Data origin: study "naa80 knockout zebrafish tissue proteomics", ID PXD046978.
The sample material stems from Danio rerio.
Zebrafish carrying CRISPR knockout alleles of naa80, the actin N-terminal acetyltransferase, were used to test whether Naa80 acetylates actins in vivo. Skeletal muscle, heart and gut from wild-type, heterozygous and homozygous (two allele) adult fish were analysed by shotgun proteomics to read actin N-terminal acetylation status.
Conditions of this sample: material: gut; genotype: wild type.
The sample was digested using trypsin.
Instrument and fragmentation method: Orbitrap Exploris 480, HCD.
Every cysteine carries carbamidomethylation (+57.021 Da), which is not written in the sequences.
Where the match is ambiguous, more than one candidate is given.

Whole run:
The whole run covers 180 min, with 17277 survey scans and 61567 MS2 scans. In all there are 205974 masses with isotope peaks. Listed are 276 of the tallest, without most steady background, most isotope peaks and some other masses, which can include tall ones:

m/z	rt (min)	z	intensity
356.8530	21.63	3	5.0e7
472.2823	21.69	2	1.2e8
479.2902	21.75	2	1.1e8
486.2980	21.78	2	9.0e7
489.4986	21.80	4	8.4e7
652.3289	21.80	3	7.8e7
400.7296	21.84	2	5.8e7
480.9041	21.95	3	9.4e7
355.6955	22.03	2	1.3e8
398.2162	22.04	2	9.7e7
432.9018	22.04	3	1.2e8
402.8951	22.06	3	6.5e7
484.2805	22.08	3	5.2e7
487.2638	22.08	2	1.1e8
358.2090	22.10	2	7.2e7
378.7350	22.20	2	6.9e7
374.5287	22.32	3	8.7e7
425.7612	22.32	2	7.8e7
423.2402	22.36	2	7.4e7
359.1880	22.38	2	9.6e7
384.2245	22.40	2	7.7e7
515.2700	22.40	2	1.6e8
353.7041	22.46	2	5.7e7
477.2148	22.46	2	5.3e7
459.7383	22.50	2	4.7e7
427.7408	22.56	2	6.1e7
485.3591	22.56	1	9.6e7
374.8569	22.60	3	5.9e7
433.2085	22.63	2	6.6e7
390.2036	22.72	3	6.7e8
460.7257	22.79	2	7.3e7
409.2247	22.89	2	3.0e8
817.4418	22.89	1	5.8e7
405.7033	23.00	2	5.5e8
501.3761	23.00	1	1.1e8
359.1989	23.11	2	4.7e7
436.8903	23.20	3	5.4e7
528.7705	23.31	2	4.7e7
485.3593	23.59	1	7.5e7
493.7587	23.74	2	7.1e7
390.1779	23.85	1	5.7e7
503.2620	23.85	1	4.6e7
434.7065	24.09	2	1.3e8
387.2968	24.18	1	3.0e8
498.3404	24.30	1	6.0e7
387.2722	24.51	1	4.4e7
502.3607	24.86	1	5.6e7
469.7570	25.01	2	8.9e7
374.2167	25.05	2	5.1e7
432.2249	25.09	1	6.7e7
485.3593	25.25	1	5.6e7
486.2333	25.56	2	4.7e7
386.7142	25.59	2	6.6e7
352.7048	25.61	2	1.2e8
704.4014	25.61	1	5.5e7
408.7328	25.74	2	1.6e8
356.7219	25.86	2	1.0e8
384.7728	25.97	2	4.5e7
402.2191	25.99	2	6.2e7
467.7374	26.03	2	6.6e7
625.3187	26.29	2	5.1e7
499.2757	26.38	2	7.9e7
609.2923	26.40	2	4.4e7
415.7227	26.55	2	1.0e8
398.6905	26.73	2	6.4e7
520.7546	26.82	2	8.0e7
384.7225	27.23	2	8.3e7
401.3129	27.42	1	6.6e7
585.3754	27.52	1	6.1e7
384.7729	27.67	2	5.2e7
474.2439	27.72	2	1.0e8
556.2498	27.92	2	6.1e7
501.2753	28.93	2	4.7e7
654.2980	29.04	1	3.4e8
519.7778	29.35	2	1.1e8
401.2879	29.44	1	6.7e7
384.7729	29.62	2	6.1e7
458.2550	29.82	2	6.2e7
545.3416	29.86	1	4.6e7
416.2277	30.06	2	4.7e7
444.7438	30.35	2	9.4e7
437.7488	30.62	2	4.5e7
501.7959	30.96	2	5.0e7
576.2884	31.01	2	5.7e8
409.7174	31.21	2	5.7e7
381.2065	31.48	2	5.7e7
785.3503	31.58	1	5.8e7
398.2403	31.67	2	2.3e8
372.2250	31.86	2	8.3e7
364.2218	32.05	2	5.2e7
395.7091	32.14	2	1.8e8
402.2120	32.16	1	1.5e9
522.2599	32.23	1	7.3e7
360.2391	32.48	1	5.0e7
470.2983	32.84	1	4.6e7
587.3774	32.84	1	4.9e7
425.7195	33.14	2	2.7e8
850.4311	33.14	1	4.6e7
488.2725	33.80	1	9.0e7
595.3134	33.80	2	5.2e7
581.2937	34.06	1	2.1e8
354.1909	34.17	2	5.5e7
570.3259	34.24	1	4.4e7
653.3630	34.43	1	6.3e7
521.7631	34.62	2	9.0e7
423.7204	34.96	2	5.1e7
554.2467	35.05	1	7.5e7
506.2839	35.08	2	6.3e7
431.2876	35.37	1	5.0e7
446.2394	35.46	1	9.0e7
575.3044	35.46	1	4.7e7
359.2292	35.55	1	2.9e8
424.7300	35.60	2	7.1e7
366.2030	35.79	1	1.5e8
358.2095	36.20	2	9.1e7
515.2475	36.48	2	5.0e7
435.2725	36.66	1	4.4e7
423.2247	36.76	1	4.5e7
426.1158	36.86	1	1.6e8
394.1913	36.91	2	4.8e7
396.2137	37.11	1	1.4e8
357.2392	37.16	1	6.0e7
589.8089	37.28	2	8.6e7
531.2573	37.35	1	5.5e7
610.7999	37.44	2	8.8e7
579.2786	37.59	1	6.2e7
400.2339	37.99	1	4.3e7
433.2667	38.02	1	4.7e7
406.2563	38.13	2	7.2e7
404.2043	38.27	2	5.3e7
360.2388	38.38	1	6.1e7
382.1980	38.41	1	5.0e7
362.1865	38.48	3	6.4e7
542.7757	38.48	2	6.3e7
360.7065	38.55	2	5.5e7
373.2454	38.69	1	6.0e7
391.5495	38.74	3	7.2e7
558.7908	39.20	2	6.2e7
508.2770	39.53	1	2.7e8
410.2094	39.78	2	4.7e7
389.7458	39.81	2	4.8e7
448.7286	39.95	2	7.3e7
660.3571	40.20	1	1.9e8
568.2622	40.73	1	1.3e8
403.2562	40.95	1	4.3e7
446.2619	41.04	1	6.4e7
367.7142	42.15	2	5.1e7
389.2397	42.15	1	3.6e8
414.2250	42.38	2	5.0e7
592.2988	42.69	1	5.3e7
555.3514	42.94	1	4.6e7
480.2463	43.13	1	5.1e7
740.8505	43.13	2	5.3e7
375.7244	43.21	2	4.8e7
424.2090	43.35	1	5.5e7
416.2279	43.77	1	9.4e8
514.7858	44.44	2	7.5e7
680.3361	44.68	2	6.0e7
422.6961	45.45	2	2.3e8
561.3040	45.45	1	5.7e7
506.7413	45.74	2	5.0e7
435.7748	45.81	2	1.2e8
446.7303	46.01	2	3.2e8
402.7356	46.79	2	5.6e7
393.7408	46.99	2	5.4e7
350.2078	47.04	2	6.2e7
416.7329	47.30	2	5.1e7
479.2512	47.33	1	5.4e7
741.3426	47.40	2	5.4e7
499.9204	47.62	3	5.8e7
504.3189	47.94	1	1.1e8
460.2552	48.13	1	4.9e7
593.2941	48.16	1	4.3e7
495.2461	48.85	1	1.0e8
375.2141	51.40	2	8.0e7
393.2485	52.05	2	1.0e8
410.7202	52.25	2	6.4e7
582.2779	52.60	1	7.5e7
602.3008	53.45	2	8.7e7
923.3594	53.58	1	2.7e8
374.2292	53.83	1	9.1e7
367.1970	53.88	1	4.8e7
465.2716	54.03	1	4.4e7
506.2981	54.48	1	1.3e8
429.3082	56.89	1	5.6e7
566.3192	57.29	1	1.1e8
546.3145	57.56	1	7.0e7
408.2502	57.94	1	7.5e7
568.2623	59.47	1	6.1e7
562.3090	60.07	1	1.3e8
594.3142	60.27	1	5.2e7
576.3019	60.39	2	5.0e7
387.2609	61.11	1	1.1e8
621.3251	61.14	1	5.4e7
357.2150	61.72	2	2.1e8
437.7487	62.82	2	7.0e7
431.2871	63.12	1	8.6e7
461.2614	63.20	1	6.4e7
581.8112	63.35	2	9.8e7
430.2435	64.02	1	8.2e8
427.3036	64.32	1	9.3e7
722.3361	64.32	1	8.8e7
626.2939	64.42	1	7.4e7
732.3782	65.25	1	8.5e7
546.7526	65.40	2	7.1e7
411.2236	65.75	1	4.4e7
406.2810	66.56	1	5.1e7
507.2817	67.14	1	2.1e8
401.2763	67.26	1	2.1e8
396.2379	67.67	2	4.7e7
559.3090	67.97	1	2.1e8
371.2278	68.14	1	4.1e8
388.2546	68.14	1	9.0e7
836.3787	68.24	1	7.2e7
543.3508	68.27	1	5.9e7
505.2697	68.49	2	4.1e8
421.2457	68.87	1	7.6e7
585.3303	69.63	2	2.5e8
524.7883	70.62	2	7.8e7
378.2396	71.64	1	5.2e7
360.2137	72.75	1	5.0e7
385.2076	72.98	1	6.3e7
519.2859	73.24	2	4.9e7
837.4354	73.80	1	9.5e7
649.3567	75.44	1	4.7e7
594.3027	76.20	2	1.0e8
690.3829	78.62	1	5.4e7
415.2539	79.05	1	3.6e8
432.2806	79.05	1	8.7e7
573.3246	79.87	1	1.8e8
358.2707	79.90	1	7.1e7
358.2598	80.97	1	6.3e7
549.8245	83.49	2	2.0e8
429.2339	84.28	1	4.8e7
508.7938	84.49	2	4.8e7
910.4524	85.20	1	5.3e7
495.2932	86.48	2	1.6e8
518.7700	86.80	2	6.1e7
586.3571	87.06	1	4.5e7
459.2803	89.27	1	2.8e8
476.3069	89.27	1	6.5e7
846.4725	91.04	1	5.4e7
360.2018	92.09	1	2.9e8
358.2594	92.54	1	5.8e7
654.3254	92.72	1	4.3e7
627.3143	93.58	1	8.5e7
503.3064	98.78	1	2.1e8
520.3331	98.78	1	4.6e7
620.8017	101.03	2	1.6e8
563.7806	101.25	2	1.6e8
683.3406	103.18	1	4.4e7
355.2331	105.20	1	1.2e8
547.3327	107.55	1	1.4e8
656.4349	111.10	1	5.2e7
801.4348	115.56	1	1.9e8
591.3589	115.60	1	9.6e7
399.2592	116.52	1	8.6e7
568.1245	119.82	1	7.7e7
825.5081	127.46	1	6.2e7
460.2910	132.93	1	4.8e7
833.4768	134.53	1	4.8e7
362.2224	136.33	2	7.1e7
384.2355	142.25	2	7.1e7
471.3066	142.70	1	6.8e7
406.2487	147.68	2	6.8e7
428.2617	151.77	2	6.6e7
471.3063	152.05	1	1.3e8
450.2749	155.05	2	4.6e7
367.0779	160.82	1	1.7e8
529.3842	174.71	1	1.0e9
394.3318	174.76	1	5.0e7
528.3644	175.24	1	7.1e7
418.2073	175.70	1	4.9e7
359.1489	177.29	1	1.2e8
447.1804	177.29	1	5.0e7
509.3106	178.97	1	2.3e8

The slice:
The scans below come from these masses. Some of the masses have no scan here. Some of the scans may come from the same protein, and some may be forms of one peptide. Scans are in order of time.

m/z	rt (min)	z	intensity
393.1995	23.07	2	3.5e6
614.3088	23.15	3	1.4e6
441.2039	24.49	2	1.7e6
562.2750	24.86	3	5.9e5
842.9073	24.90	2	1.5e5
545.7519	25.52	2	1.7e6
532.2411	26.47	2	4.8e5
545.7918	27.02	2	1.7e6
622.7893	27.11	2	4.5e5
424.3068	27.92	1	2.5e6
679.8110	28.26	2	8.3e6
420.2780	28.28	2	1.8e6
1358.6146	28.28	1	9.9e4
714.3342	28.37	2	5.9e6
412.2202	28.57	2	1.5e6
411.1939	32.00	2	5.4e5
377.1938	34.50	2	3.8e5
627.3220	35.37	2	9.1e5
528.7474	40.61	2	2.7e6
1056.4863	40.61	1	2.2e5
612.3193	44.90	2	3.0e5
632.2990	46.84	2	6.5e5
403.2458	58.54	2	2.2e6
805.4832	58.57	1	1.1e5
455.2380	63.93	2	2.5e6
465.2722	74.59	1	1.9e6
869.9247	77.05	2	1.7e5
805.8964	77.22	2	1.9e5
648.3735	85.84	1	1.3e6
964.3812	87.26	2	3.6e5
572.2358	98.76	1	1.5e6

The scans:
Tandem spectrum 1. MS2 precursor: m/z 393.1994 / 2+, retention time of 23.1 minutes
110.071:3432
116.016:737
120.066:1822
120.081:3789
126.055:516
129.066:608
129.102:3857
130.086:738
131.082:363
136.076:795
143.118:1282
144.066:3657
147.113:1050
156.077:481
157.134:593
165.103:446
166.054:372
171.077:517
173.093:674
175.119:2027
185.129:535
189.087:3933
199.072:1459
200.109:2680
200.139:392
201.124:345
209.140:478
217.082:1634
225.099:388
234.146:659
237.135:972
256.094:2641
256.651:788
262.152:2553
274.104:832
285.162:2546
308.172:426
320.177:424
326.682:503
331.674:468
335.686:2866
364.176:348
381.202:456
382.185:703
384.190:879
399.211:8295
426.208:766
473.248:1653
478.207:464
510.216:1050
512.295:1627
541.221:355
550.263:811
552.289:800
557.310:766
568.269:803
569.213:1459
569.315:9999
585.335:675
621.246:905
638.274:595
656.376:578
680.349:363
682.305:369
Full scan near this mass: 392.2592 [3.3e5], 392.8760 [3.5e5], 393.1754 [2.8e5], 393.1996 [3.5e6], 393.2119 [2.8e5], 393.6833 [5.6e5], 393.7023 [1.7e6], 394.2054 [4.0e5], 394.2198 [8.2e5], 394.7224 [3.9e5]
Assignments: y_1 +R (175.119); y_2 +S (262.152); y_3 +H (399.211); y_4 +I (512.295); y_4++ (256.651); y_5 +G (569.315); y_5++ (285.162); y_6++ +T (335.686); b_2 +DT (217.082); b_3 +G (274.104); y_3-H2O (381.202); y_3-NH3 (382.185); y_5-NH3 (552.289); y_6-H2O++ (326.682); b_2-H2O (199.072); b_3-H2O (256.094); a_2 (189.087); precursor-H2O++ (384.190); int. HS (225.099); int. GIH (308.172); imm(H) (110.071)
Call: DTGIHSR
Match probability: 0.50
Lower-ranked matches: DTGLHSR (0.50)
Source protein: Carboxypeptidase A1 (cpa5, Q6PHV5)

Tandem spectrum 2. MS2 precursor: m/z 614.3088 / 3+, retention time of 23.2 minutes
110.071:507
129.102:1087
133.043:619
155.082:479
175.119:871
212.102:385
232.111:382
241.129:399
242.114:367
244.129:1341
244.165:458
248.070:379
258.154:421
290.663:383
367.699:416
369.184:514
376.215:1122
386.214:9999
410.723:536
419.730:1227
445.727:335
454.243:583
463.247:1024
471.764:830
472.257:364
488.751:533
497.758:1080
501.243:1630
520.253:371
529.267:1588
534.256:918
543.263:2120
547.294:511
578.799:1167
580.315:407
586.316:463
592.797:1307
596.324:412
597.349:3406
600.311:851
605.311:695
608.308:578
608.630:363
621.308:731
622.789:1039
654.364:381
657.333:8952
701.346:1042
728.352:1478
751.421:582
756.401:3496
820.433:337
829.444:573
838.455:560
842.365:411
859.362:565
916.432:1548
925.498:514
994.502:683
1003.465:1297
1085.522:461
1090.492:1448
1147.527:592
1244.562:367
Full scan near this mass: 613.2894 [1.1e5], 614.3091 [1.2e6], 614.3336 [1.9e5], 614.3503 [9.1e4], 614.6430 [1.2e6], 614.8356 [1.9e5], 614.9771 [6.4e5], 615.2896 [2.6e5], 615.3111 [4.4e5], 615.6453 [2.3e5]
Assignments: y_1 +R (175.119); y_3 +PN (386.214); y_4 +D (501.243); y_5 +V (600.311); y_6 +G (657.333); y_7 +V (756.401); y_8 +C (916.432); y_9 +S (1003.465); y_10 +S (1090.492); y_11 +G (1147.527); y_12 +P (1244.562); y_12++ (622.789); b_2 +TR (258.154); b_5 +KPN (597.349); b_7 +PG (751.421); b_7++ (376.215); b_8 +S (838.455); b_8++ (419.730); b_9++ +S (463.247); b_10 +C (1085.522); b_10++ (543.263); b_11++ +V (592.797); b_12++ +G (621.308); b_14++ +VD (728.352); b_2-NH3 (241.129); b_5-NH3 (580.315); b_5-NH3++ (290.663); b_7-NH3++ (367.699); b_8-H2O++ (410.723); b_9-H2O++ (454.243); b_10-H2O++ (534.256); precursor-H2O+++ (608.308); precursor-NH3+++ (608.630); int. PG (155.082); int. PN (212.102); int. PGS (242.114); int. SC (248.070); imm(C(cam)) (133.043)
Call: TRKPNPGSSCVGVDPNR
Match probability: 0.99
Source protein: Carboxypeptidase A1 (cpa5, Q6PHV5)

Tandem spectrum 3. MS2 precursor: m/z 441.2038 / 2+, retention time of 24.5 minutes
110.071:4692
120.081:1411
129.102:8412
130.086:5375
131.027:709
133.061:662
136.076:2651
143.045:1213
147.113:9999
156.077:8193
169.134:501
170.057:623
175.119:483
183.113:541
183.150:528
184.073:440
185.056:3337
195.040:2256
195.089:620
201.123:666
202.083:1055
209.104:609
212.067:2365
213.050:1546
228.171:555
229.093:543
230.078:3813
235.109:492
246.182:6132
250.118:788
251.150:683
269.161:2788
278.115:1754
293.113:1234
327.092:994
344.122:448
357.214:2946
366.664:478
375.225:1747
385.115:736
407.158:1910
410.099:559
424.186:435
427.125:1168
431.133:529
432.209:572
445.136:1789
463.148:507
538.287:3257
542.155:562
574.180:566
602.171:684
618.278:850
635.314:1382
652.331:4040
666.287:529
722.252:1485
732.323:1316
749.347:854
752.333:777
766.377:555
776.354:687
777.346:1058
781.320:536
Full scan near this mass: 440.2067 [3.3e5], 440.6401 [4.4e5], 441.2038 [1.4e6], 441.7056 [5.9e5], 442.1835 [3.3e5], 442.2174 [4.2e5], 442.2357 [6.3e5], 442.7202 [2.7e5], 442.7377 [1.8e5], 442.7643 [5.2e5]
Assignments: y_1 +K (147.113); y_2 +V (246.182); y_3 +E (375.225); y_4 +Y (538.287); y_5 +N (652.331); y_6 +N (766.377); b_2 +DN (230.078); b_3 +N (344.122); y_1-H2O (129.102); y_1-NH3 (130.086); y_2-H2O (228.171); y_3-H2O (357.214); y_6-NH3 (749.347); b_2-H2O (212.067); b_2-NH3 (213.050); b_3-NH3 (327.092); a_2 (202.083); int. NN (229.093); int. NY-CO (250.118); int. NY (278.115); int. YE (293.113); int. NYE (407.158); imm(Y) (136.076)
Call: DNNYEVK
Match probability: 0.99
Source protein: Pre-mRNA-processing factor 19 (prpf19, Q7ZV92)

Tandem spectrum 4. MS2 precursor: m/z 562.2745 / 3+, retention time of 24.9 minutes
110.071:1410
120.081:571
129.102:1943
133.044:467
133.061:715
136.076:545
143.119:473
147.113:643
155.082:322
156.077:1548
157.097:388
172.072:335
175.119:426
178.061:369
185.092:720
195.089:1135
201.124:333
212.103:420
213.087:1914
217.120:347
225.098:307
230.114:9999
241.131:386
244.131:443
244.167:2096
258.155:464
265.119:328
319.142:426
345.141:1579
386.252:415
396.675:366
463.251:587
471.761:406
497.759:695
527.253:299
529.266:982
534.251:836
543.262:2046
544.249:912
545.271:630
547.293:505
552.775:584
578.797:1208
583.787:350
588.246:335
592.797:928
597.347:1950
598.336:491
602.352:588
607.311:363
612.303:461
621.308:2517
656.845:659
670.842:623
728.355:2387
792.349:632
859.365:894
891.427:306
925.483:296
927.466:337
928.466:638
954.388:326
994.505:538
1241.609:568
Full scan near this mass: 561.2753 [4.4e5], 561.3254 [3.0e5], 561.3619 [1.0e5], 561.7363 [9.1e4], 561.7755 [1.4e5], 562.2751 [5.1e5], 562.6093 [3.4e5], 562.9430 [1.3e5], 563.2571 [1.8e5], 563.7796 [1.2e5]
Relative to scan 2, the neutral mass is about 156.10 Da lighter. Shared peaks include scan 2's b_2, b_5, b_9++, b_10++, b_11++, b_12++ and b_14++. Moved by the same mass: scan 2's y_3 to 230.114 (y_2 here), y_4 to 345.141 (y_3 here).
Assignments: y_1 +N (133.061); y_2 +P (230.114); y_3 +D (345.141); b_2 +TR (258.155); b_3 +K (386.252); b_5 +PN (597.347); b_9 (925.483); b_9++ (463.251); b_10++ +C (543.262); b_11++ +V (592.797); b_12 +G (1241.609); b_12++ (621.308); b_13++ +V (670.842); b_14++ +D (728.355); y_2-H2O (212.103); y_2-NH3 (213.087); b_2-NH3 (241.131); b_10-H2O++ (534.251); b_11-H2O++ (583.787); b_12-H2O++ (612.303); int. VG-CO (129.102); int. PG (155.082); int. VG (157.097); int. PGSSCV (588.246); imm(C(cam)) (133.044)
Call: TRKPNPGSSCVGVDPN
Match probability: 0.99
Source protein: Carboxypeptidase A1 (cpa5, Q6PHV5)

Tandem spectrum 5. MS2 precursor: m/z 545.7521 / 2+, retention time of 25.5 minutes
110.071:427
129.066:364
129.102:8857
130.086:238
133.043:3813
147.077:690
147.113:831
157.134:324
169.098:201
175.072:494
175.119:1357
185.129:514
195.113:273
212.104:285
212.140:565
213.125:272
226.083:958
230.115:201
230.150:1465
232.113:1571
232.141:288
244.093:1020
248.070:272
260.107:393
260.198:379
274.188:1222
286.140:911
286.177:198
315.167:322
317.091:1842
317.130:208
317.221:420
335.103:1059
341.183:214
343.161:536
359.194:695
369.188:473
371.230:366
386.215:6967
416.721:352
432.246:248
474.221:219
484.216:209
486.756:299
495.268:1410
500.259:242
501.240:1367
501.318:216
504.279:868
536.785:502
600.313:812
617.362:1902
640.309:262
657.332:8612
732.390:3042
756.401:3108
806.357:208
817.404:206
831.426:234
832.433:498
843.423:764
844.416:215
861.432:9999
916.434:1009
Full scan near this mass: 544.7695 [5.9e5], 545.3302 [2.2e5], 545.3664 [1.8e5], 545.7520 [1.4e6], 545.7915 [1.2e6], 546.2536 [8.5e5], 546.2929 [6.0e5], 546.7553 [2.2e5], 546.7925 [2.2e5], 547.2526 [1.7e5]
Compared with scan 2, the neutral mass is about 750.41 Da lighter. The peaks in common include that scan's y_1, y_3, y_4, y_5, y_6, y_7 and y_8. Moved by the same mass: scan 2's b_10 to 335.103 (b_3 here).
Assignments: y_1 +R (175.119); y_3 +PN (386.215); y_4 +D (501.240); y_5 +V (600.313); y_6 +G (657.332); y_7 +V (756.401); y_8 +C (916.434); b_2 +SS (175.072); b_3 +C (335.103); y_3-NH3 (369.188); y_4-NH3 (484.216); y_6-NH3 (640.309); b_3-H2O (317.091); a_2 (147.077); int. CVG (317.130); imm(C(cam)) (133.043)
Call: SSCVGVDPNR
Match probability: 0.99
Source protein: Carboxypeptidase A1 (cpa5, Q6PHV5)

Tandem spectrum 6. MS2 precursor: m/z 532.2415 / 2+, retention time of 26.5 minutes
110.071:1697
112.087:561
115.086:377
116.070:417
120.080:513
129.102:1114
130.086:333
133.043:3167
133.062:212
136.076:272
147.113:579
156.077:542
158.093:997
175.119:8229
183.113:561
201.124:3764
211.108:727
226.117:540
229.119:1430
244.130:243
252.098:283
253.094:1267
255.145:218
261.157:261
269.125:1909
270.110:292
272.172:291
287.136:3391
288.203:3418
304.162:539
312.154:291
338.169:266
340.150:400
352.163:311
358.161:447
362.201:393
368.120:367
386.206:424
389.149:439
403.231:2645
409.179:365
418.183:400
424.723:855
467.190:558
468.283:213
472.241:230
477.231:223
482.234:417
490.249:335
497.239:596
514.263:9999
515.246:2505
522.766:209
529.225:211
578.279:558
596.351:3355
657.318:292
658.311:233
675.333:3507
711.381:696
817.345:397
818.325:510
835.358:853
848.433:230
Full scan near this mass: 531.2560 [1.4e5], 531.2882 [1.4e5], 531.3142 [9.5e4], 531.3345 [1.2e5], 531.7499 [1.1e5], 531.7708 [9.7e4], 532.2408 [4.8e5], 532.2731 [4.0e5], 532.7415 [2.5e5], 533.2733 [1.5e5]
Assignments: y_1 +K (147.113); y_2 +N (261.157); y_3 +T (362.201); y_4 +D (477.231); y_5 +T (578.279); y_6 +P (675.333); y_6++ (338.169); y_7 +C (835.358); y_7++ (418.183); b_2 +DL (229.119); b_3 +C (389.149); y_1-H2O (129.102); y_1-NH3 (130.086); y_2-NH3 (244.130); y_6-H2O (657.318); y_6-NH3 (658.311); y_7-H2O (817.345); y_7-NH3 (818.325); y_7-H2O++ (409.179); b_2-H2O (211.108); a_2 (201.124); int. PTDTN (529.225); imm(C(cam)) (133.043)
Call: DLCPTDTNK
Match probability: 0.99
Source protein: Pre-mRNA-processing factor 19 (prpf19, Q7ZV92)

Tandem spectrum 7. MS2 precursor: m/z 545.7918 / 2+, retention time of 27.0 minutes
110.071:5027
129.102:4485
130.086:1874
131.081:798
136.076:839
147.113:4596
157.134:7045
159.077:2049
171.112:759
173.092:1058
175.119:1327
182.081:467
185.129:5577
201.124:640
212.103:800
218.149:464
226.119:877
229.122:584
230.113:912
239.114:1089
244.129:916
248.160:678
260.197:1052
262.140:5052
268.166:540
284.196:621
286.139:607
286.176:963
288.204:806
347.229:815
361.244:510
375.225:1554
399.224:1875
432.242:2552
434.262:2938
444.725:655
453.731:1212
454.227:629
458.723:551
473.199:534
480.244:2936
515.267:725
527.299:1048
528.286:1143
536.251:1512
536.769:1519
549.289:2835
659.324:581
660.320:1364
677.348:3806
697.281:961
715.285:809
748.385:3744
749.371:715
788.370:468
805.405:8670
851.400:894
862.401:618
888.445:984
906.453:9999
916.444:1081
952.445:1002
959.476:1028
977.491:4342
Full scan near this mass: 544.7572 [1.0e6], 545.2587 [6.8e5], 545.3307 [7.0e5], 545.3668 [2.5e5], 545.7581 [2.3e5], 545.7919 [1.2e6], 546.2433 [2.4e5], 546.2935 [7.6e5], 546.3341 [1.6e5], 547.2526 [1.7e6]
Assignments: y_1 +K (147.113); y_2 +L (260.197); y_3 +S (347.229); y_4 +S (434.262); y_5 +D (549.289); y_6 +Q (677.348); y_7 +A (748.385); y_8 +G (805.405); y_9 +T (906.453); y_9++ (453.731); y_10 +A (977.491); b_2 +LA (185.129); b_3 +T (286.176); y_1-H2O (129.102); y_1-NH3 (130.086); y_6-NH3 (660.320); y_9-H2O (888.445); y_9-H2O++ (444.725); y_10-H2O (959.476); y_10-H2O++ (480.244); b_3-H2O (268.166); a_2 (157.134); int. TG-CO (131.081); int. TG (159.077); int. AT (173.092); int. SL (201.124); int. ATG-H2O (212.103); int. ATG (230.113)
Call: LATGAQDSSLK
Match probability: 0.99
Source protein: Pre-mRNA-processing factor 19 (prpf19, Q7ZV92)

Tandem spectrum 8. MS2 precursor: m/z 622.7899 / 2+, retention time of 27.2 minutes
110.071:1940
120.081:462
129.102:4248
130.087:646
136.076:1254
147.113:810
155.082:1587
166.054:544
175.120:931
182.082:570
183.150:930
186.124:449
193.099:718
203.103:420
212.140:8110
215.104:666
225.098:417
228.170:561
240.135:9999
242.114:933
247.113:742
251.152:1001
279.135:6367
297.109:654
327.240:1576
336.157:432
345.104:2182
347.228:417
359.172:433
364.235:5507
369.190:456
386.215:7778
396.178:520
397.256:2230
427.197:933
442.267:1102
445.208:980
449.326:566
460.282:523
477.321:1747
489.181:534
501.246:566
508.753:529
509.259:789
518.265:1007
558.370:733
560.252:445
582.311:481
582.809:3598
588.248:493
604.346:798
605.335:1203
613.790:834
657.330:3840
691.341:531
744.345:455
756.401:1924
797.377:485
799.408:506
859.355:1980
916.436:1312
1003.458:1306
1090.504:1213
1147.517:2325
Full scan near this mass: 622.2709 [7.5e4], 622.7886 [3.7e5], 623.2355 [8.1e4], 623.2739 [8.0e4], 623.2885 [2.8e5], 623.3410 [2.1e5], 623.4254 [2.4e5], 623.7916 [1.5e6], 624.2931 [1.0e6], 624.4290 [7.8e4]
Relative to scan 5, the neutral mass is about 154.08 Da heavier. Shared peaks include that scan's y_1, y_3, y_4, y_6, y_7 and y_8. Shifted by that mass: scan 5's b_3 to 489.181 (b_5 here).
Assignments: y_1 +R (175.120); y_3 +PN (386.215); y_4 +D (501.246); y_6 +GV (657.330); y_7 +V (756.401); y_8 +C (916.436); y_9 +S (1003.458); y_10 +S (1090.504); y_11 +G (1147.517); b_2 +PG (155.082); b_3 +S (242.114); b_5 +SC (489.181); b_6 +V (588.248); b_8 +GV (744.345); b_9 +D (859.355); y_3-NH3 (369.190); a_6 (560.252); precursor-H2O++ (613.790)
Call: PGSSCVGVDPNR
Match probability: 0.99
Source protein: Carboxypeptidase A1 (cpa5, Q6PHV5)

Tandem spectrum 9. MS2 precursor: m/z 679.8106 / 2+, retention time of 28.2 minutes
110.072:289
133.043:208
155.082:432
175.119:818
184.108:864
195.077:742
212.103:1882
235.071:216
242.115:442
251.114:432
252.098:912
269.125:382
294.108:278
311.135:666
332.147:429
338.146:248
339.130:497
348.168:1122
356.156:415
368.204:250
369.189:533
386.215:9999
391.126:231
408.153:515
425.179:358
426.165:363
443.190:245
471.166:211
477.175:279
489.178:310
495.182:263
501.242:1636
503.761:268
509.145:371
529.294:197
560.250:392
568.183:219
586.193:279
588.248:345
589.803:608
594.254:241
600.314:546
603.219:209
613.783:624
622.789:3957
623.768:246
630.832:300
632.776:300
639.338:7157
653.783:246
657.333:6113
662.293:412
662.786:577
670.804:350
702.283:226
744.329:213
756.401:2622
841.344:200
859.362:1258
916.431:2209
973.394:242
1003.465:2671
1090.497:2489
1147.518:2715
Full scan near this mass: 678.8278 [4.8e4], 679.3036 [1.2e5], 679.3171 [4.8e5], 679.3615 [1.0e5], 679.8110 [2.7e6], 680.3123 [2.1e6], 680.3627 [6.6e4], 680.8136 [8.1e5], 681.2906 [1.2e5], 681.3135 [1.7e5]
Compared with scan 8, this peptide measures about 114.04 Da heavier. Recurring here: scan 8's y_3, y_4, y_6, y_7, y_8, y_9, y_10 and y_11. Moved by the same mass: that scan's b_2 to 269.125 (b_3 here), b_3 to 356.156 (b_4 here), b_5 to 603.219 (b_6 here), b_6 to 702.283 (b_7 here).
Assignments: y_1 +R (175.119); y_3 +PN (386.215); y_4 +D (501.242); y_5 +V (600.314); y_6 +G (657.333); y_7 +V (756.401); y_8 +C (916.431); y_9 +S (1003.465); y_10 +S (1090.497); y_11 +G (1147.518); y_12++ +P (622.789); b_2 +NP (212.103); b_3 +G (269.125); b_4 +S (356.156); b_5 +S (443.190); b_6 +C (603.219); b_7 +V (702.283); y_3-H2O (368.204); y_3-NH3 (369.189); y_12-H2O++ (613.783); b_2-NH3 (195.077); b_3-H2O (251.114); b_3-NH3 (252.098); b_4-H2O (338.146); b_4-NH3 (339.130); b_5-H2O (425.179); b_5-NH3 (426.165); b_6-NH3 (586.193); a_2 (184.108); precursor-H2O++ (670.804); int. PG (155.082); int. PGS (242.115); int. PGSSC (489.178); int. PGSSCV (588.248); imm(C(cam)) (133.043)
Call: NPGSSCVGVDPNR
Match probability: 0.99
Source protein: Carboxypeptidase A1 (cpa5, Q6PHV5)

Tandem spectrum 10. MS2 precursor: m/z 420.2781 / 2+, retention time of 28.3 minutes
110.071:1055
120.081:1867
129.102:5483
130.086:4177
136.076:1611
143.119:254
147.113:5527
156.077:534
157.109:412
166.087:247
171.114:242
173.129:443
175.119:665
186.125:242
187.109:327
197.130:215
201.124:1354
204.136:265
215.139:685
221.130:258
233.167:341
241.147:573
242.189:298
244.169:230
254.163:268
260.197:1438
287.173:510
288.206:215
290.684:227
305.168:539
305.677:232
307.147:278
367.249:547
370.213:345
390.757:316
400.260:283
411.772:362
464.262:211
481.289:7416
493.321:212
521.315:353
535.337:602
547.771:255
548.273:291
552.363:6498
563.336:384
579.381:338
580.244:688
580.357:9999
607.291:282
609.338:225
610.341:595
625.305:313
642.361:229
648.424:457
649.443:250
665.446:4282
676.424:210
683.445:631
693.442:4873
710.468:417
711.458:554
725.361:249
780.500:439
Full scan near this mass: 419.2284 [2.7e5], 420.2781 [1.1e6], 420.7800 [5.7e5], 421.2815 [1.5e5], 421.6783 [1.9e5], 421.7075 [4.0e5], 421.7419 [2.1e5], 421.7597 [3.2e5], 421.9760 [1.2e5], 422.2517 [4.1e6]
Assignments: y_1 +K (147.113); y_2 +L (260.197); y_6 (683.445); b_2 +RP (254.163); b_3 +L (367.249); b_4 +N (481.289); b_4++ (241.147); b_5 +V (580.357); b_5++ (290.684); b_6 +L (693.442); y_1-H2O (129.102); y_1-NH3 (130.086); b_4-NH3 (464.262); b_5-NH3 (563.336); a_5 (552.363); a_6 (665.446)
Call: RPLNVLK
Match probability: 0.99
Source protein: Carboxypeptidase A1 (cpa5, Q6PHV5)

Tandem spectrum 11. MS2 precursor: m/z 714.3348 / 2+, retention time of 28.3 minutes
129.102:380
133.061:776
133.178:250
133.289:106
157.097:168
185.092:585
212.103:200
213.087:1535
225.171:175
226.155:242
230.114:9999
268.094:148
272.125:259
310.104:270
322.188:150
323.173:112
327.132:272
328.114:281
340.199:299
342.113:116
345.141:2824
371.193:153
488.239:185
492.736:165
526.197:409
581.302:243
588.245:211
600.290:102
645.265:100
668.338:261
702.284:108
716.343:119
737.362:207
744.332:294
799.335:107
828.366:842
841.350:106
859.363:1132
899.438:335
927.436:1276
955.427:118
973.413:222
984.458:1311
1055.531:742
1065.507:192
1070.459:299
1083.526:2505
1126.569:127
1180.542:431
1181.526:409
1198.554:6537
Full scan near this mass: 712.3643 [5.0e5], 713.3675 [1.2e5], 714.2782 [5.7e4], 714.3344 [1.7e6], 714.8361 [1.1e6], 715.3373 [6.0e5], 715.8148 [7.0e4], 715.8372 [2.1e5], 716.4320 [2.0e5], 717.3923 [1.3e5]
Compared with scan 4, this peptide measures about 257.15 Da lighter. Shared peaks include scan 4's y_1, y_2 and y_3. Moved by the same mass, divided by the ion's charge: that scan's b_5 to 340.199 (b_3 here), b_9 to 668.338 (b_7 here), b_12 to 984.458 (b_10 here), b_12++ to 492.736 (b_10++ here).
Assignments: y_1 +N (133.061); y_2 +P (230.114); y_3 +D (345.141); b_2 +KP (226.155); b_3 +N (340.199); b_6 +PGS (581.302); b_7 +S (668.338); b_8 +C (828.366); b_9 +V (927.436); b_10 +G (984.458); b_10++ (492.736); b_11 +V (1083.526); b_12 +D (1198.554); y_2-H2O (212.103); y_2-NH3 (213.087); y_3-H2O (327.132); y_3-NH3 (328.114); y_10-H2O (973.413); y_11-H2O (1070.459); b_3-H2O (322.188); b_3-NH3 (323.173); b_11-H2O (1065.507); b_12-H2O (1180.542); b_12-NH3 (1181.526); a_9 (899.438); a_11 (1055.531); int. VG-CO (129.102); int. VG (157.097); int. GVD (272.125); int. VGVD (371.193); int. PGSSCV (588.245)
Call: KPNPGSSCVGVDPN
Match probability: 0.99
Source protein: Carboxypeptidase A1 (cpa5, Q6PHV5)

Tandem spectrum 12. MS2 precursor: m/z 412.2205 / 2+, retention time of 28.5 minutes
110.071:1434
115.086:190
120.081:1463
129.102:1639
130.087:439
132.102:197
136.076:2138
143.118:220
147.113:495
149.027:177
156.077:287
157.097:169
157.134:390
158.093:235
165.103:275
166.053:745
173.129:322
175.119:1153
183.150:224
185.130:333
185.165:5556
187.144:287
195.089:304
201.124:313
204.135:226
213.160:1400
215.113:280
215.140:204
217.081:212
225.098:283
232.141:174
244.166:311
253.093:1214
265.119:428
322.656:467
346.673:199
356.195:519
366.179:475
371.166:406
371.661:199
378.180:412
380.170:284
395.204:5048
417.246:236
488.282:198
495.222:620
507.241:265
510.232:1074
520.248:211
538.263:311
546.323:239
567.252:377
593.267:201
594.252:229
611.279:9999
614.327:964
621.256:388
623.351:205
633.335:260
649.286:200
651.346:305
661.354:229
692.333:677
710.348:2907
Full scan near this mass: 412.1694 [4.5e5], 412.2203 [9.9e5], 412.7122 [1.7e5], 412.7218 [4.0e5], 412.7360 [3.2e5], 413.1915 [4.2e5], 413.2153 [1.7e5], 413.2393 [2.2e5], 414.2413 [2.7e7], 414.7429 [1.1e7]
Assignments: y_1 +R (175.119); y_2 +G (232.141); y_3 +Y (395.204); y_4 +D (510.232); y_5 +T (611.279); y_6 +V (710.348); b_2 +IV (213.160); y_1-NH3 (158.093); y_2-NH3 (215.113); y_3-NH3 (378.180); y_5-H2O (593.267); y_5-NH3 (594.252); y_6-H2O (692.333); y_6-H2O++ (346.673); a_2 (185.165); int. VT-CO (173.129); int. VT (201.124); int. TD (217.081); imm(Y) (136.076)
Call: IVTDYGR
Match probability: 0.99
Source protein: a variant or close relative of Carboxypeptidase A1 (cpa5, Q6PHV5)

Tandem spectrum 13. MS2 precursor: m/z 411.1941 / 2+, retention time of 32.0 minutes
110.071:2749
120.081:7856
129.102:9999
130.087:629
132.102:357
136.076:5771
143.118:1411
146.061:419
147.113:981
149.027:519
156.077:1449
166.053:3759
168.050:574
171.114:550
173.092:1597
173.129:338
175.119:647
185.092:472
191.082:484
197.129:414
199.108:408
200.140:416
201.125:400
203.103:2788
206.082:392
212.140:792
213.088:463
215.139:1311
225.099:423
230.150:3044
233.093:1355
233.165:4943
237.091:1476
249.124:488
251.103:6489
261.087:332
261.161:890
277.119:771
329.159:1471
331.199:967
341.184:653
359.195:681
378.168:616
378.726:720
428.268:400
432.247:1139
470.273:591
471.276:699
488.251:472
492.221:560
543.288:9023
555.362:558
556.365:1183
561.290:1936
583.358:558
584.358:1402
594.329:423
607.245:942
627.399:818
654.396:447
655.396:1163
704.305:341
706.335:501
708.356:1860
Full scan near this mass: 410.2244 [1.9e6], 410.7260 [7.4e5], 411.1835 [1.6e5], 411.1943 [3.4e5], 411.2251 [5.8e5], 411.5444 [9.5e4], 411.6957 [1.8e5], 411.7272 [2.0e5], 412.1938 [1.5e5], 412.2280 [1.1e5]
Assignments: y_2 +PV (215.139); y_5 +GRD (543.288); b_4 (492.221); b_5 +D (607.245); b_6 +P (704.305); y_2-H2O (197.129); b_2-H2O (261.087); a_2 (251.103); int. GRD (329.159); imm(Y) (136.076)
Call: DYGRDPV
Match probability: 0.85
Source protein: Carboxypeptidase A1 (cpa5, Q6PHV5)

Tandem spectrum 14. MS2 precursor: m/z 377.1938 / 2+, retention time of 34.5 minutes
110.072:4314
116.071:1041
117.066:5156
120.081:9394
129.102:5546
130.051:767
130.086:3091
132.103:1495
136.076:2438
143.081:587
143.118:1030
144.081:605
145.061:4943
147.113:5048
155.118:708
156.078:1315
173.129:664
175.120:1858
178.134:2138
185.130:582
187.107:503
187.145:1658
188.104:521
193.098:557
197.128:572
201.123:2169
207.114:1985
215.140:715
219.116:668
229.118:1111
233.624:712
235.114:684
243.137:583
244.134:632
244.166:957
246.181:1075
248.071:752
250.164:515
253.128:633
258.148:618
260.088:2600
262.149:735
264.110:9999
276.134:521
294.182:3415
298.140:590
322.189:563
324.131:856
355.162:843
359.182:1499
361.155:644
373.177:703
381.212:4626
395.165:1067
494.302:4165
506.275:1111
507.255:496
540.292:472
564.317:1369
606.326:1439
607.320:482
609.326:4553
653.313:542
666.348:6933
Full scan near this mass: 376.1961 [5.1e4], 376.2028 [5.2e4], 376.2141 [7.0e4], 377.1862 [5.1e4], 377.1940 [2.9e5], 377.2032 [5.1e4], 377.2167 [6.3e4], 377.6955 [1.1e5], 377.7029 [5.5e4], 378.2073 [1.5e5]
Assignments: y_1 +K (147.113); y_2 +F (294.182); y_3 +S (381.212); y_4 +L (494.302); y_5 +D (609.326); y_6 +G (666.348); b_2 +SG (145.061); b_3 +D (260.088); b_4 +L (373.177); y_1-H2O (129.102); y_1-NH3 (130.086); b_4-H2O (355.162); a_2 (117.066); int. LS-CO (173.129); int. LS (201.123); int. DL (229.118); imm(F) (120.081)
Call: SGDLSFK
Match probability: 0.90
Source protein: Glucosamine-6-phosphate isomerase (gnpda2, E7F0E2)

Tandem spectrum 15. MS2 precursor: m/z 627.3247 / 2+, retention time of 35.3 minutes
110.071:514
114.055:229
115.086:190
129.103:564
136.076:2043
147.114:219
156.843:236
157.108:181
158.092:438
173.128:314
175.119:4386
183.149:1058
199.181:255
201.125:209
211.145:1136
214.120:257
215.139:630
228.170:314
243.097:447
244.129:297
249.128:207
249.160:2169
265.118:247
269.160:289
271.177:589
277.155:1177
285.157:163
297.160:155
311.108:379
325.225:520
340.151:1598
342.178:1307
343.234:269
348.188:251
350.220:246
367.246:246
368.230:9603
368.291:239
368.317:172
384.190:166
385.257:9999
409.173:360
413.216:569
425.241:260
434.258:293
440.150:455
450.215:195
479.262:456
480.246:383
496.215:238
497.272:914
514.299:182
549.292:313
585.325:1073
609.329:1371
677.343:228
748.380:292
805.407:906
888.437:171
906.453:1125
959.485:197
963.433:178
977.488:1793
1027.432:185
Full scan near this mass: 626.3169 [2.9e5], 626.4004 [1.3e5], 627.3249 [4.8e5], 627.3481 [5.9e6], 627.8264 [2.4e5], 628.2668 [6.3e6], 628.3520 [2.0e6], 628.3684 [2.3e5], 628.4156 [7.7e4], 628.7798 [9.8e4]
Relative to scan 7, this peptide measures about 163.07 Da heavier. Recurring here: scan 7's y_1, y_4, y_5, y_6, y_7, y_8, y_9 and y_10. Moved by the same mass: scan 7's b_2 to 348.188 (b_3 here).
Assignments: y_1 +K (147.114); y_4 +SSL (434.258); y_5 +D (549.292); y_6 +Q (677.343); y_7 +A (748.380); y_8 +G (805.407); y_9 +T (906.453); y_10 +A (977.488); b_2 +YL (277.155); b_3 +A (348.188); y_1-H2O (129.103); y_9-H2O (888.437); y_10-H2O (959.485); y_10-H2O++ (480.246); a_2 (249.160); imm(Y) (136.076)
Call: YLATGAQDSSLK
Match probability: 0.99
Source protein: Pre-mRNA-processing factor 19 (prpf19, Q7ZV92)

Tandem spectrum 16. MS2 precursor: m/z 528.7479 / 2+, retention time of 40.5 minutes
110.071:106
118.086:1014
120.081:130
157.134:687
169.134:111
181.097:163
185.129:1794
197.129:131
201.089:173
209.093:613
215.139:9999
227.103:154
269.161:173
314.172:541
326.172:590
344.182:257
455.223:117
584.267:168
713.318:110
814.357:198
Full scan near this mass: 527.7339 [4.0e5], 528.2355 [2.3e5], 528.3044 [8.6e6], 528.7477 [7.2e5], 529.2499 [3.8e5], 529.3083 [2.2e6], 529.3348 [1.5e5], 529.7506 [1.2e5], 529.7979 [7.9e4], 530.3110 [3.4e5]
Assignments: y_2 +HL (269.161); y_4 +GE (455.223); y_5 +E (584.267); y_6 +E (713.318); y_7 +T (814.357); b_3 +ELT (344.182); b_3-H2O (326.172); a_2 (215.139); imm(H) (110.071)
Call: ELTEEGEHL
Match probability: 0.90
Source protein: Carboxypeptidase A1 (cpa5, Q6PHV5)

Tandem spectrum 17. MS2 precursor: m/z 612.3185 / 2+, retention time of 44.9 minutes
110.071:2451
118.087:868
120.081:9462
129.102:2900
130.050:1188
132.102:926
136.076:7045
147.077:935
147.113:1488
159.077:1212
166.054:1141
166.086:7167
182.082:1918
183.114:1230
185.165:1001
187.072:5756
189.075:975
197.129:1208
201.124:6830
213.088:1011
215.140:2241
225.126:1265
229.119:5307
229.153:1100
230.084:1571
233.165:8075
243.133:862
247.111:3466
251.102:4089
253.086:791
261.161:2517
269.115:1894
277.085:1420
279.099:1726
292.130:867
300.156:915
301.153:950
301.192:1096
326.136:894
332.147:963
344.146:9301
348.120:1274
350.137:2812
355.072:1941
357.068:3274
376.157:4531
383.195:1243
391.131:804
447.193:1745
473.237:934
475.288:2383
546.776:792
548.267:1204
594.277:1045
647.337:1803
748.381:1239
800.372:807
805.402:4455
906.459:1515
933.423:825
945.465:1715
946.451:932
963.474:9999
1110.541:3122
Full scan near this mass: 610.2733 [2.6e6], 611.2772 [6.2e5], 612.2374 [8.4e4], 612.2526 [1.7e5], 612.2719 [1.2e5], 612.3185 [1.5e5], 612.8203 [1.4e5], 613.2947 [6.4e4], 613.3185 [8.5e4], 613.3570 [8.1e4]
Assignments: y_1 +K (147.113); y_4 +SQI (475.288); y_6 +GD (647.337); y_7 +T (748.381); y_8 +G (805.402); y_9 +T (906.459); y_10 +G (963.474); y_11 +F (1110.541); b_2 +IF (261.161); y_1-H2O (129.102); y_10-H2O (945.465); y_10-NH3 (946.451); y_10-H2O++ (473.237); y_11-H2O++ (546.776); a_2 (233.165); imm(F) (120.081)
Call: IFGTGTGDSQIK
Match probability: 0.99
Source protein: Pre-mRNA-processing factor 19 (prpf19, Q7ZV92)

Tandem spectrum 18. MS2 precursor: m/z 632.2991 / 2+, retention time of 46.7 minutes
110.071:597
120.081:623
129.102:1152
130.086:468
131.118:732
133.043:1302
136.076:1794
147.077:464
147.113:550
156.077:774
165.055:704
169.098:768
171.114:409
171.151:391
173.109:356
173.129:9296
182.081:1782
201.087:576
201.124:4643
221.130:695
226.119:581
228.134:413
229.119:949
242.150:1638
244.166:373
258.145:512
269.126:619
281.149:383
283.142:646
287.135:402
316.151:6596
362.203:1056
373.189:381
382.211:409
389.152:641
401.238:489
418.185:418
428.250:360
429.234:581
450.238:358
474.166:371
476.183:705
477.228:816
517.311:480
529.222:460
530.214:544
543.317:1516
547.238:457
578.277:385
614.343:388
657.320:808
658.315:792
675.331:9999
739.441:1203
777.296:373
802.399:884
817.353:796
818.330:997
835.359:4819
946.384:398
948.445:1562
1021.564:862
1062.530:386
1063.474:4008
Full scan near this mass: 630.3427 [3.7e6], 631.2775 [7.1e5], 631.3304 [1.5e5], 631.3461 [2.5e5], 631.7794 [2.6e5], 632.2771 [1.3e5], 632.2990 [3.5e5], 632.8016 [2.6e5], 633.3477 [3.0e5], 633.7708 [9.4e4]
Compared with scan 6, this peptide measures about 200.12 Da heavier. Recurring here: that scan's y_1, y_3, y_4, y_5, y_6, y_7 and y_7++. Moved by the same mass: that scan's b_2 to 429.234 (b_4 here).
Assignments: y_1 +K (147.113); y_3 +TN (362.203); y_4 +D (477.228); y_5 +T (578.277); y_6 +P (675.331); y_7 +C (835.359); y_7++ (418.185); y_8 +L (948.445); y_9 +D (1063.474); b_2 +SL (201.124); b_3 +D (316.151); b_4 +L (429.234); y_1-H2O (129.102); y_1-NH3 (130.086); y_6-H2O (657.320); y_7-H2O (817.353); y_7-NH3 (818.330); a_2 (173.129); a_4 (401.238); int. LD (229.119); int. DLC (389.152); int. CPTD (474.166); int. PTDTN (529.222); imm(C(cam)) (133.043)
Call: SLDLCPTDTNK
Match probability: 0.99
Source protein: Pre-mRNA-processing factor 19 (prpf19, Q7ZV92)

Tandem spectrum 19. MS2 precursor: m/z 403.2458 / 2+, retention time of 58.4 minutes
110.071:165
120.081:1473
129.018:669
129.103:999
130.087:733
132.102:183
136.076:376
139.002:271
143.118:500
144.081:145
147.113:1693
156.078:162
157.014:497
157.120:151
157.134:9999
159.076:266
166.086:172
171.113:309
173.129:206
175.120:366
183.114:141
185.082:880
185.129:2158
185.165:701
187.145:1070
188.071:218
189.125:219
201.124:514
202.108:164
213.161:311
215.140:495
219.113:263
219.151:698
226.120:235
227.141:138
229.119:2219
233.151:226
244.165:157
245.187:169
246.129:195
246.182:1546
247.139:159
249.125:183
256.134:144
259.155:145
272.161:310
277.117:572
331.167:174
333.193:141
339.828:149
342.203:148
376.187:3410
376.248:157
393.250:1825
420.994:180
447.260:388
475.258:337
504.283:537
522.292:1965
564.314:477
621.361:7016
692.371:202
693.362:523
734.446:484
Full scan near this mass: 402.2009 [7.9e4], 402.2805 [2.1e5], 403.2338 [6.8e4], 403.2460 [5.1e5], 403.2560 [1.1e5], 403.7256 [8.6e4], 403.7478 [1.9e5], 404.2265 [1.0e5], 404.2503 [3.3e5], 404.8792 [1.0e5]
Assignments: y_1 +K (147.113); y_2 +V (246.182); y_3 +F (393.250); y_4 +E (522.292); y_5 +V (621.361); y_6 +I (734.446); b_2 +AI (185.129); y_1-H2O (129.103); y_1-NH3 (130.087); y_4-H2O (504.283); a_2 (157.134); int. IV-CO (185.165); int. VE-CO (201.124); int. IV (213.161); int. VE (229.119); int. EF-CO (249.125); int. EF (277.117); int. IVE (342.203); int. VEF (376.187); int. VEFV (475.258); imm(F) (120.081)
Call: AIVEFVK
Match probability: 0.99
Source protein: a variant or close relative of Carboxypeptidase A1 (cpa5, Q6PHV5)

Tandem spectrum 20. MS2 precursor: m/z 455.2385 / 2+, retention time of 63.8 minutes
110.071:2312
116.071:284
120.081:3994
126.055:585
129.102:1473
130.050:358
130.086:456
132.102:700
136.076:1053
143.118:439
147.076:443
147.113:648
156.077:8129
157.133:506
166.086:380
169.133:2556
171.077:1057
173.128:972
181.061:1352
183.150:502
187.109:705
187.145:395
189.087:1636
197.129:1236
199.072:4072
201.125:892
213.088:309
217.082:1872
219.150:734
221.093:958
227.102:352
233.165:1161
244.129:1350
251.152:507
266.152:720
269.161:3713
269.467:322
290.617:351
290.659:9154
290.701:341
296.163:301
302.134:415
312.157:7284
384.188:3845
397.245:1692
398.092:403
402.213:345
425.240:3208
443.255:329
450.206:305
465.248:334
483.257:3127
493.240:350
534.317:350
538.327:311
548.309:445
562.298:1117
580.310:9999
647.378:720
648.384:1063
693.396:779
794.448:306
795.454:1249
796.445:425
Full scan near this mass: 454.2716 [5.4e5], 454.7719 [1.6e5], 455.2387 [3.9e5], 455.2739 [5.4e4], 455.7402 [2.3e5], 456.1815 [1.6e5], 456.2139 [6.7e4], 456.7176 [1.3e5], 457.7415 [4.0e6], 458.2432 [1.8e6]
Assignments: y_1 +H (156.077); y_2 +L (269.161); y_3 +D (384.188); y_4 +V (483.257); y_5 +P (580.310); y_5++ (290.659); y_6 +L (693.396); b_2 +ES (217.082); y_2-H2O (251.152); y_4-H2O (465.248); y_5-H2O (562.298); b_2-H2O (199.072); b_3-H2O (312.157); a_2 (189.087); int. PV-CO (169.133); int. SL-CO (173.128); int. PV (197.129); int. SL (201.125); int. SLPV (397.245); int. LPVD (425.240); imm(H) (110.071)
Call: ESLPVDLH
Match probability: 0.99
Source protein: a variant or close relative of Carboxypeptidase A1 (cpa5, Q6PHV5)

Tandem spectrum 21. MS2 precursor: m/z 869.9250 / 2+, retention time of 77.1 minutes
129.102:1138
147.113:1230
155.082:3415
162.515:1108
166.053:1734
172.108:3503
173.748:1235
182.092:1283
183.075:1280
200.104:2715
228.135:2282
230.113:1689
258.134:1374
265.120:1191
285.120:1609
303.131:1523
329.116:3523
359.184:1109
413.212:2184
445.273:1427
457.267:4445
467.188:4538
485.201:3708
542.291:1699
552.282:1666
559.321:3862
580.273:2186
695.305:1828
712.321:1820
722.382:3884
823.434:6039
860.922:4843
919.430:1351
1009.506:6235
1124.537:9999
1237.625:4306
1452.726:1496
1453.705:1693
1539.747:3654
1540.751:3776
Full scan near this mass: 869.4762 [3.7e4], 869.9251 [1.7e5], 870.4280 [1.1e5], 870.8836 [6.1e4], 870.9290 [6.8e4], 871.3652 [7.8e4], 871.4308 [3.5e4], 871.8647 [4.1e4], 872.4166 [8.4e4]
Assignments: y_1 +K (147.113); y_4 +QGI (445.273); y_5 +N (559.321); y_6 +Y (722.382); y_7 +T (823.434); y_8 +W (1009.506); y_9 +D (1124.537); y_10 +I (1237.625); y_13 +GGT (1452.726); y_14 +S (1539.747); b_2 +QA (200.104); y_1-H2O (129.102); y_5-NH3 (542.291); b_2-H2O (182.092); b_2-NH3 (183.075); b_6-NH3 (485.201); b_8-H2O (712.321); a_2 (172.108); precursor-H2O++ (860.922); int. TY (265.120); int. SGGT (303.131); int. NQGI (413.212); y_14 iso1 (1540.751)
Call: QASGGTIDWTYNQGIK
Match probability: 0.99
Source protein: Carboxypeptidase A1 (cpa5, Q6PHV5)

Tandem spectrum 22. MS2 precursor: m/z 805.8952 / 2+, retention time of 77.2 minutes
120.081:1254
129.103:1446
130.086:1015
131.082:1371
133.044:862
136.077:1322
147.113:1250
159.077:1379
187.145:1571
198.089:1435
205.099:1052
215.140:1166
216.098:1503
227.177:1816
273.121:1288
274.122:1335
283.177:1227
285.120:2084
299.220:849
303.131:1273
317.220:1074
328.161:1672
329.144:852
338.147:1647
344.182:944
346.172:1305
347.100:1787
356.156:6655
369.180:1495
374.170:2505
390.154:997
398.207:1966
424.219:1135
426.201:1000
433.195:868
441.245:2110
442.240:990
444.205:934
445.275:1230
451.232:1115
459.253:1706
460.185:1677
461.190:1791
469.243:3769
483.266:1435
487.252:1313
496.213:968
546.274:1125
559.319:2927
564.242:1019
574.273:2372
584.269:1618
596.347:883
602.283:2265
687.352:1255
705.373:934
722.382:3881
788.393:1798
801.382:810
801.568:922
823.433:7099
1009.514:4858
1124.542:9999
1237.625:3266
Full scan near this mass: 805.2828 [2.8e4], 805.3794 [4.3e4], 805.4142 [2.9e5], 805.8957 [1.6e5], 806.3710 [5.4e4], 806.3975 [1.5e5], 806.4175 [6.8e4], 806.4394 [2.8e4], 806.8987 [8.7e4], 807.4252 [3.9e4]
Compared with scan 21, the neutral mass is about 128.06 Da lighter. Recurring here: scan 21's y_1, y_4, y_5, y_6, y_7, y_8, y_9 and y_10.
Assignments: y_1 +K (147.113); y_3 +GI (317.220); y_4 +Q (445.275); y_5 +N (559.319); y_6 +Y (722.382); y_7 +T (823.433); y_8 +W (1009.514); y_9 +D (1124.542); y_10 +I (1237.625); b_2 +AS (159.077); b_3 +G (216.098); b_4 +G (273.121); b_5 +T (374.170); b_6 +I (487.252); b_7 +D (602.283); y_1-H2O (129.103); y_1-NH3 (130.086); b_3-H2O (198.089); b_5-H2O (356.156); b_6-H2O (469.243); b_7-H2O (584.269); a_2 (131.082); a_5 (346.172); int. TI-CO (187.145); int. TI (215.140); int. SGGT (303.131); imm(Y) (136.077)
Call: ASGGTIDWTYNQGIK
Match probability: 0.99
Source protein: Carboxypeptidase A1 (cpa5, Q6PHV5)

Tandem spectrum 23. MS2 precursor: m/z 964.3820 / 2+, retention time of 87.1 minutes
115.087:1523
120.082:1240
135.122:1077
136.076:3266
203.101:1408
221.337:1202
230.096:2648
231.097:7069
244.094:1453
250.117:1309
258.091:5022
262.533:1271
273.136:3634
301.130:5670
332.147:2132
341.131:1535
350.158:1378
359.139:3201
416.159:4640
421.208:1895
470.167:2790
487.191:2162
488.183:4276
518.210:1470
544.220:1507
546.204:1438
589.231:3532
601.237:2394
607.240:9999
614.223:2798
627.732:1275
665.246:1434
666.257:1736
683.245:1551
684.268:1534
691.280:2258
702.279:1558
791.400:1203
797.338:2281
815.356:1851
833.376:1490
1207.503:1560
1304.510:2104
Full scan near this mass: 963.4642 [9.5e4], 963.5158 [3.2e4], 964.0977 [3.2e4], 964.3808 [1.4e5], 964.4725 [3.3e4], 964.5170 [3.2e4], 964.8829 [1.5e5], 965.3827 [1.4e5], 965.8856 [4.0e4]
Assignments: y_3 +TET (350.158); y_5 +PC (607.240); b_2 +NW (301.130); b_3 +D (416.159); b_4 +A (487.191); b_5 +G (544.220); b_6 +F (691.280); y_2-H2O (231.097); y_3-H2O (332.147); y_5-H2O (589.231); b_4-NH3 (470.167); b_14-NH3 (1304.510); a_2 (273.136); int. PC-CO (230.096); int. DAG (244.094); int. PC (258.091); int. PCT-H2O (341.131); int. PCT (359.139); int. PCTE (488.183); imm(F) (120.082)
Call: NWDAGFGGGGSSNNPCTET
Match probability: 0.90
Source protein: Carboxypeptidase A1 (cpa5, Q6PHV5)

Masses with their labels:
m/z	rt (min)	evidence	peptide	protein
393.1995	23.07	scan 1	DTGIHSR (I or L uncertain)	cpa5
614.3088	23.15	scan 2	TRKPNPGSSCVGVDPNR	cpa5
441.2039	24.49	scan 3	DNNYEVK	prpf19
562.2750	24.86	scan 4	TRKPNPGSSCVGVDPN	cpa5
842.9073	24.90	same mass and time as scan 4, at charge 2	TRKPNPGSSCVGVDPN	cpa5
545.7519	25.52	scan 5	SSCVGVDPNR	cpa5
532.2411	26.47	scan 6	DLCPTDTNK	prpf19
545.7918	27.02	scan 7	LATGAQDSSLK	prpf19
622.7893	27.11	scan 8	PGSSCVGVDPNR	cpa5
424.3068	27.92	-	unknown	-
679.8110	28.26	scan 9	NPGSSCVGVDPNR	cpa5
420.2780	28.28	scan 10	RPLNVLK	cpa5
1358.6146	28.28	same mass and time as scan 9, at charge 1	NPGSSCVGVDPNR	cpa5
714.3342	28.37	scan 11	KPNPGSSCVGVDPN	cpa5
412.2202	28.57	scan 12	IVTDYGR	a variant or close relative of cpa5
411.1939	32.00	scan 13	DYGRDPV	cpa5
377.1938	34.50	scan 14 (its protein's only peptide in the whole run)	SGDLSFK	gnpda2 (rests on one peptide)
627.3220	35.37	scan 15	YLATGAQDSSLK	prpf19
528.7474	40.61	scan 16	ELTEEGEHL	cpa5
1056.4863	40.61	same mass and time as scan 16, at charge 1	ELTEEGEHL	cpa5
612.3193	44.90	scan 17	IFGTGTGDSQIK	prpf19
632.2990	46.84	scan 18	SLDLCPTDTNK	prpf19
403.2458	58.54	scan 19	AIVEFVK	a variant or close relative of cpa5
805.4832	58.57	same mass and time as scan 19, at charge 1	AIVEFVK	a variant or close relative of cpa5
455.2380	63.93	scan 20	ESLPVDLH	a variant or close relative of cpa5
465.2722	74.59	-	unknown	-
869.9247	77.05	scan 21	QASGGTIDWTYNQGIK	cpa5
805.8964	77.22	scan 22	ASGGTIDWTYNQGIK	cpa5
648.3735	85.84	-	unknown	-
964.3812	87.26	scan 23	NWDAGFGGGGSSNNPCTET	cpa5
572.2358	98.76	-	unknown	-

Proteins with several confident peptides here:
- Scans 1, 2, 4, 5, 8, 9, 10, 11, 12, 13, 16, 19, 20, 21, 22 and 23: 16 peptides of Carboxypeptidase A1 (cpa5, Q6PHV5) or of its close relatives.
- Scans 3, 6, 7, 15, 17 and 18: 6 peptides of Pre-mRNA-processing factor 19 (prpf19, Q7ZV92). These scans cover residues 227-237, 365-376, 407-418 and 434-440 of its 505 residues.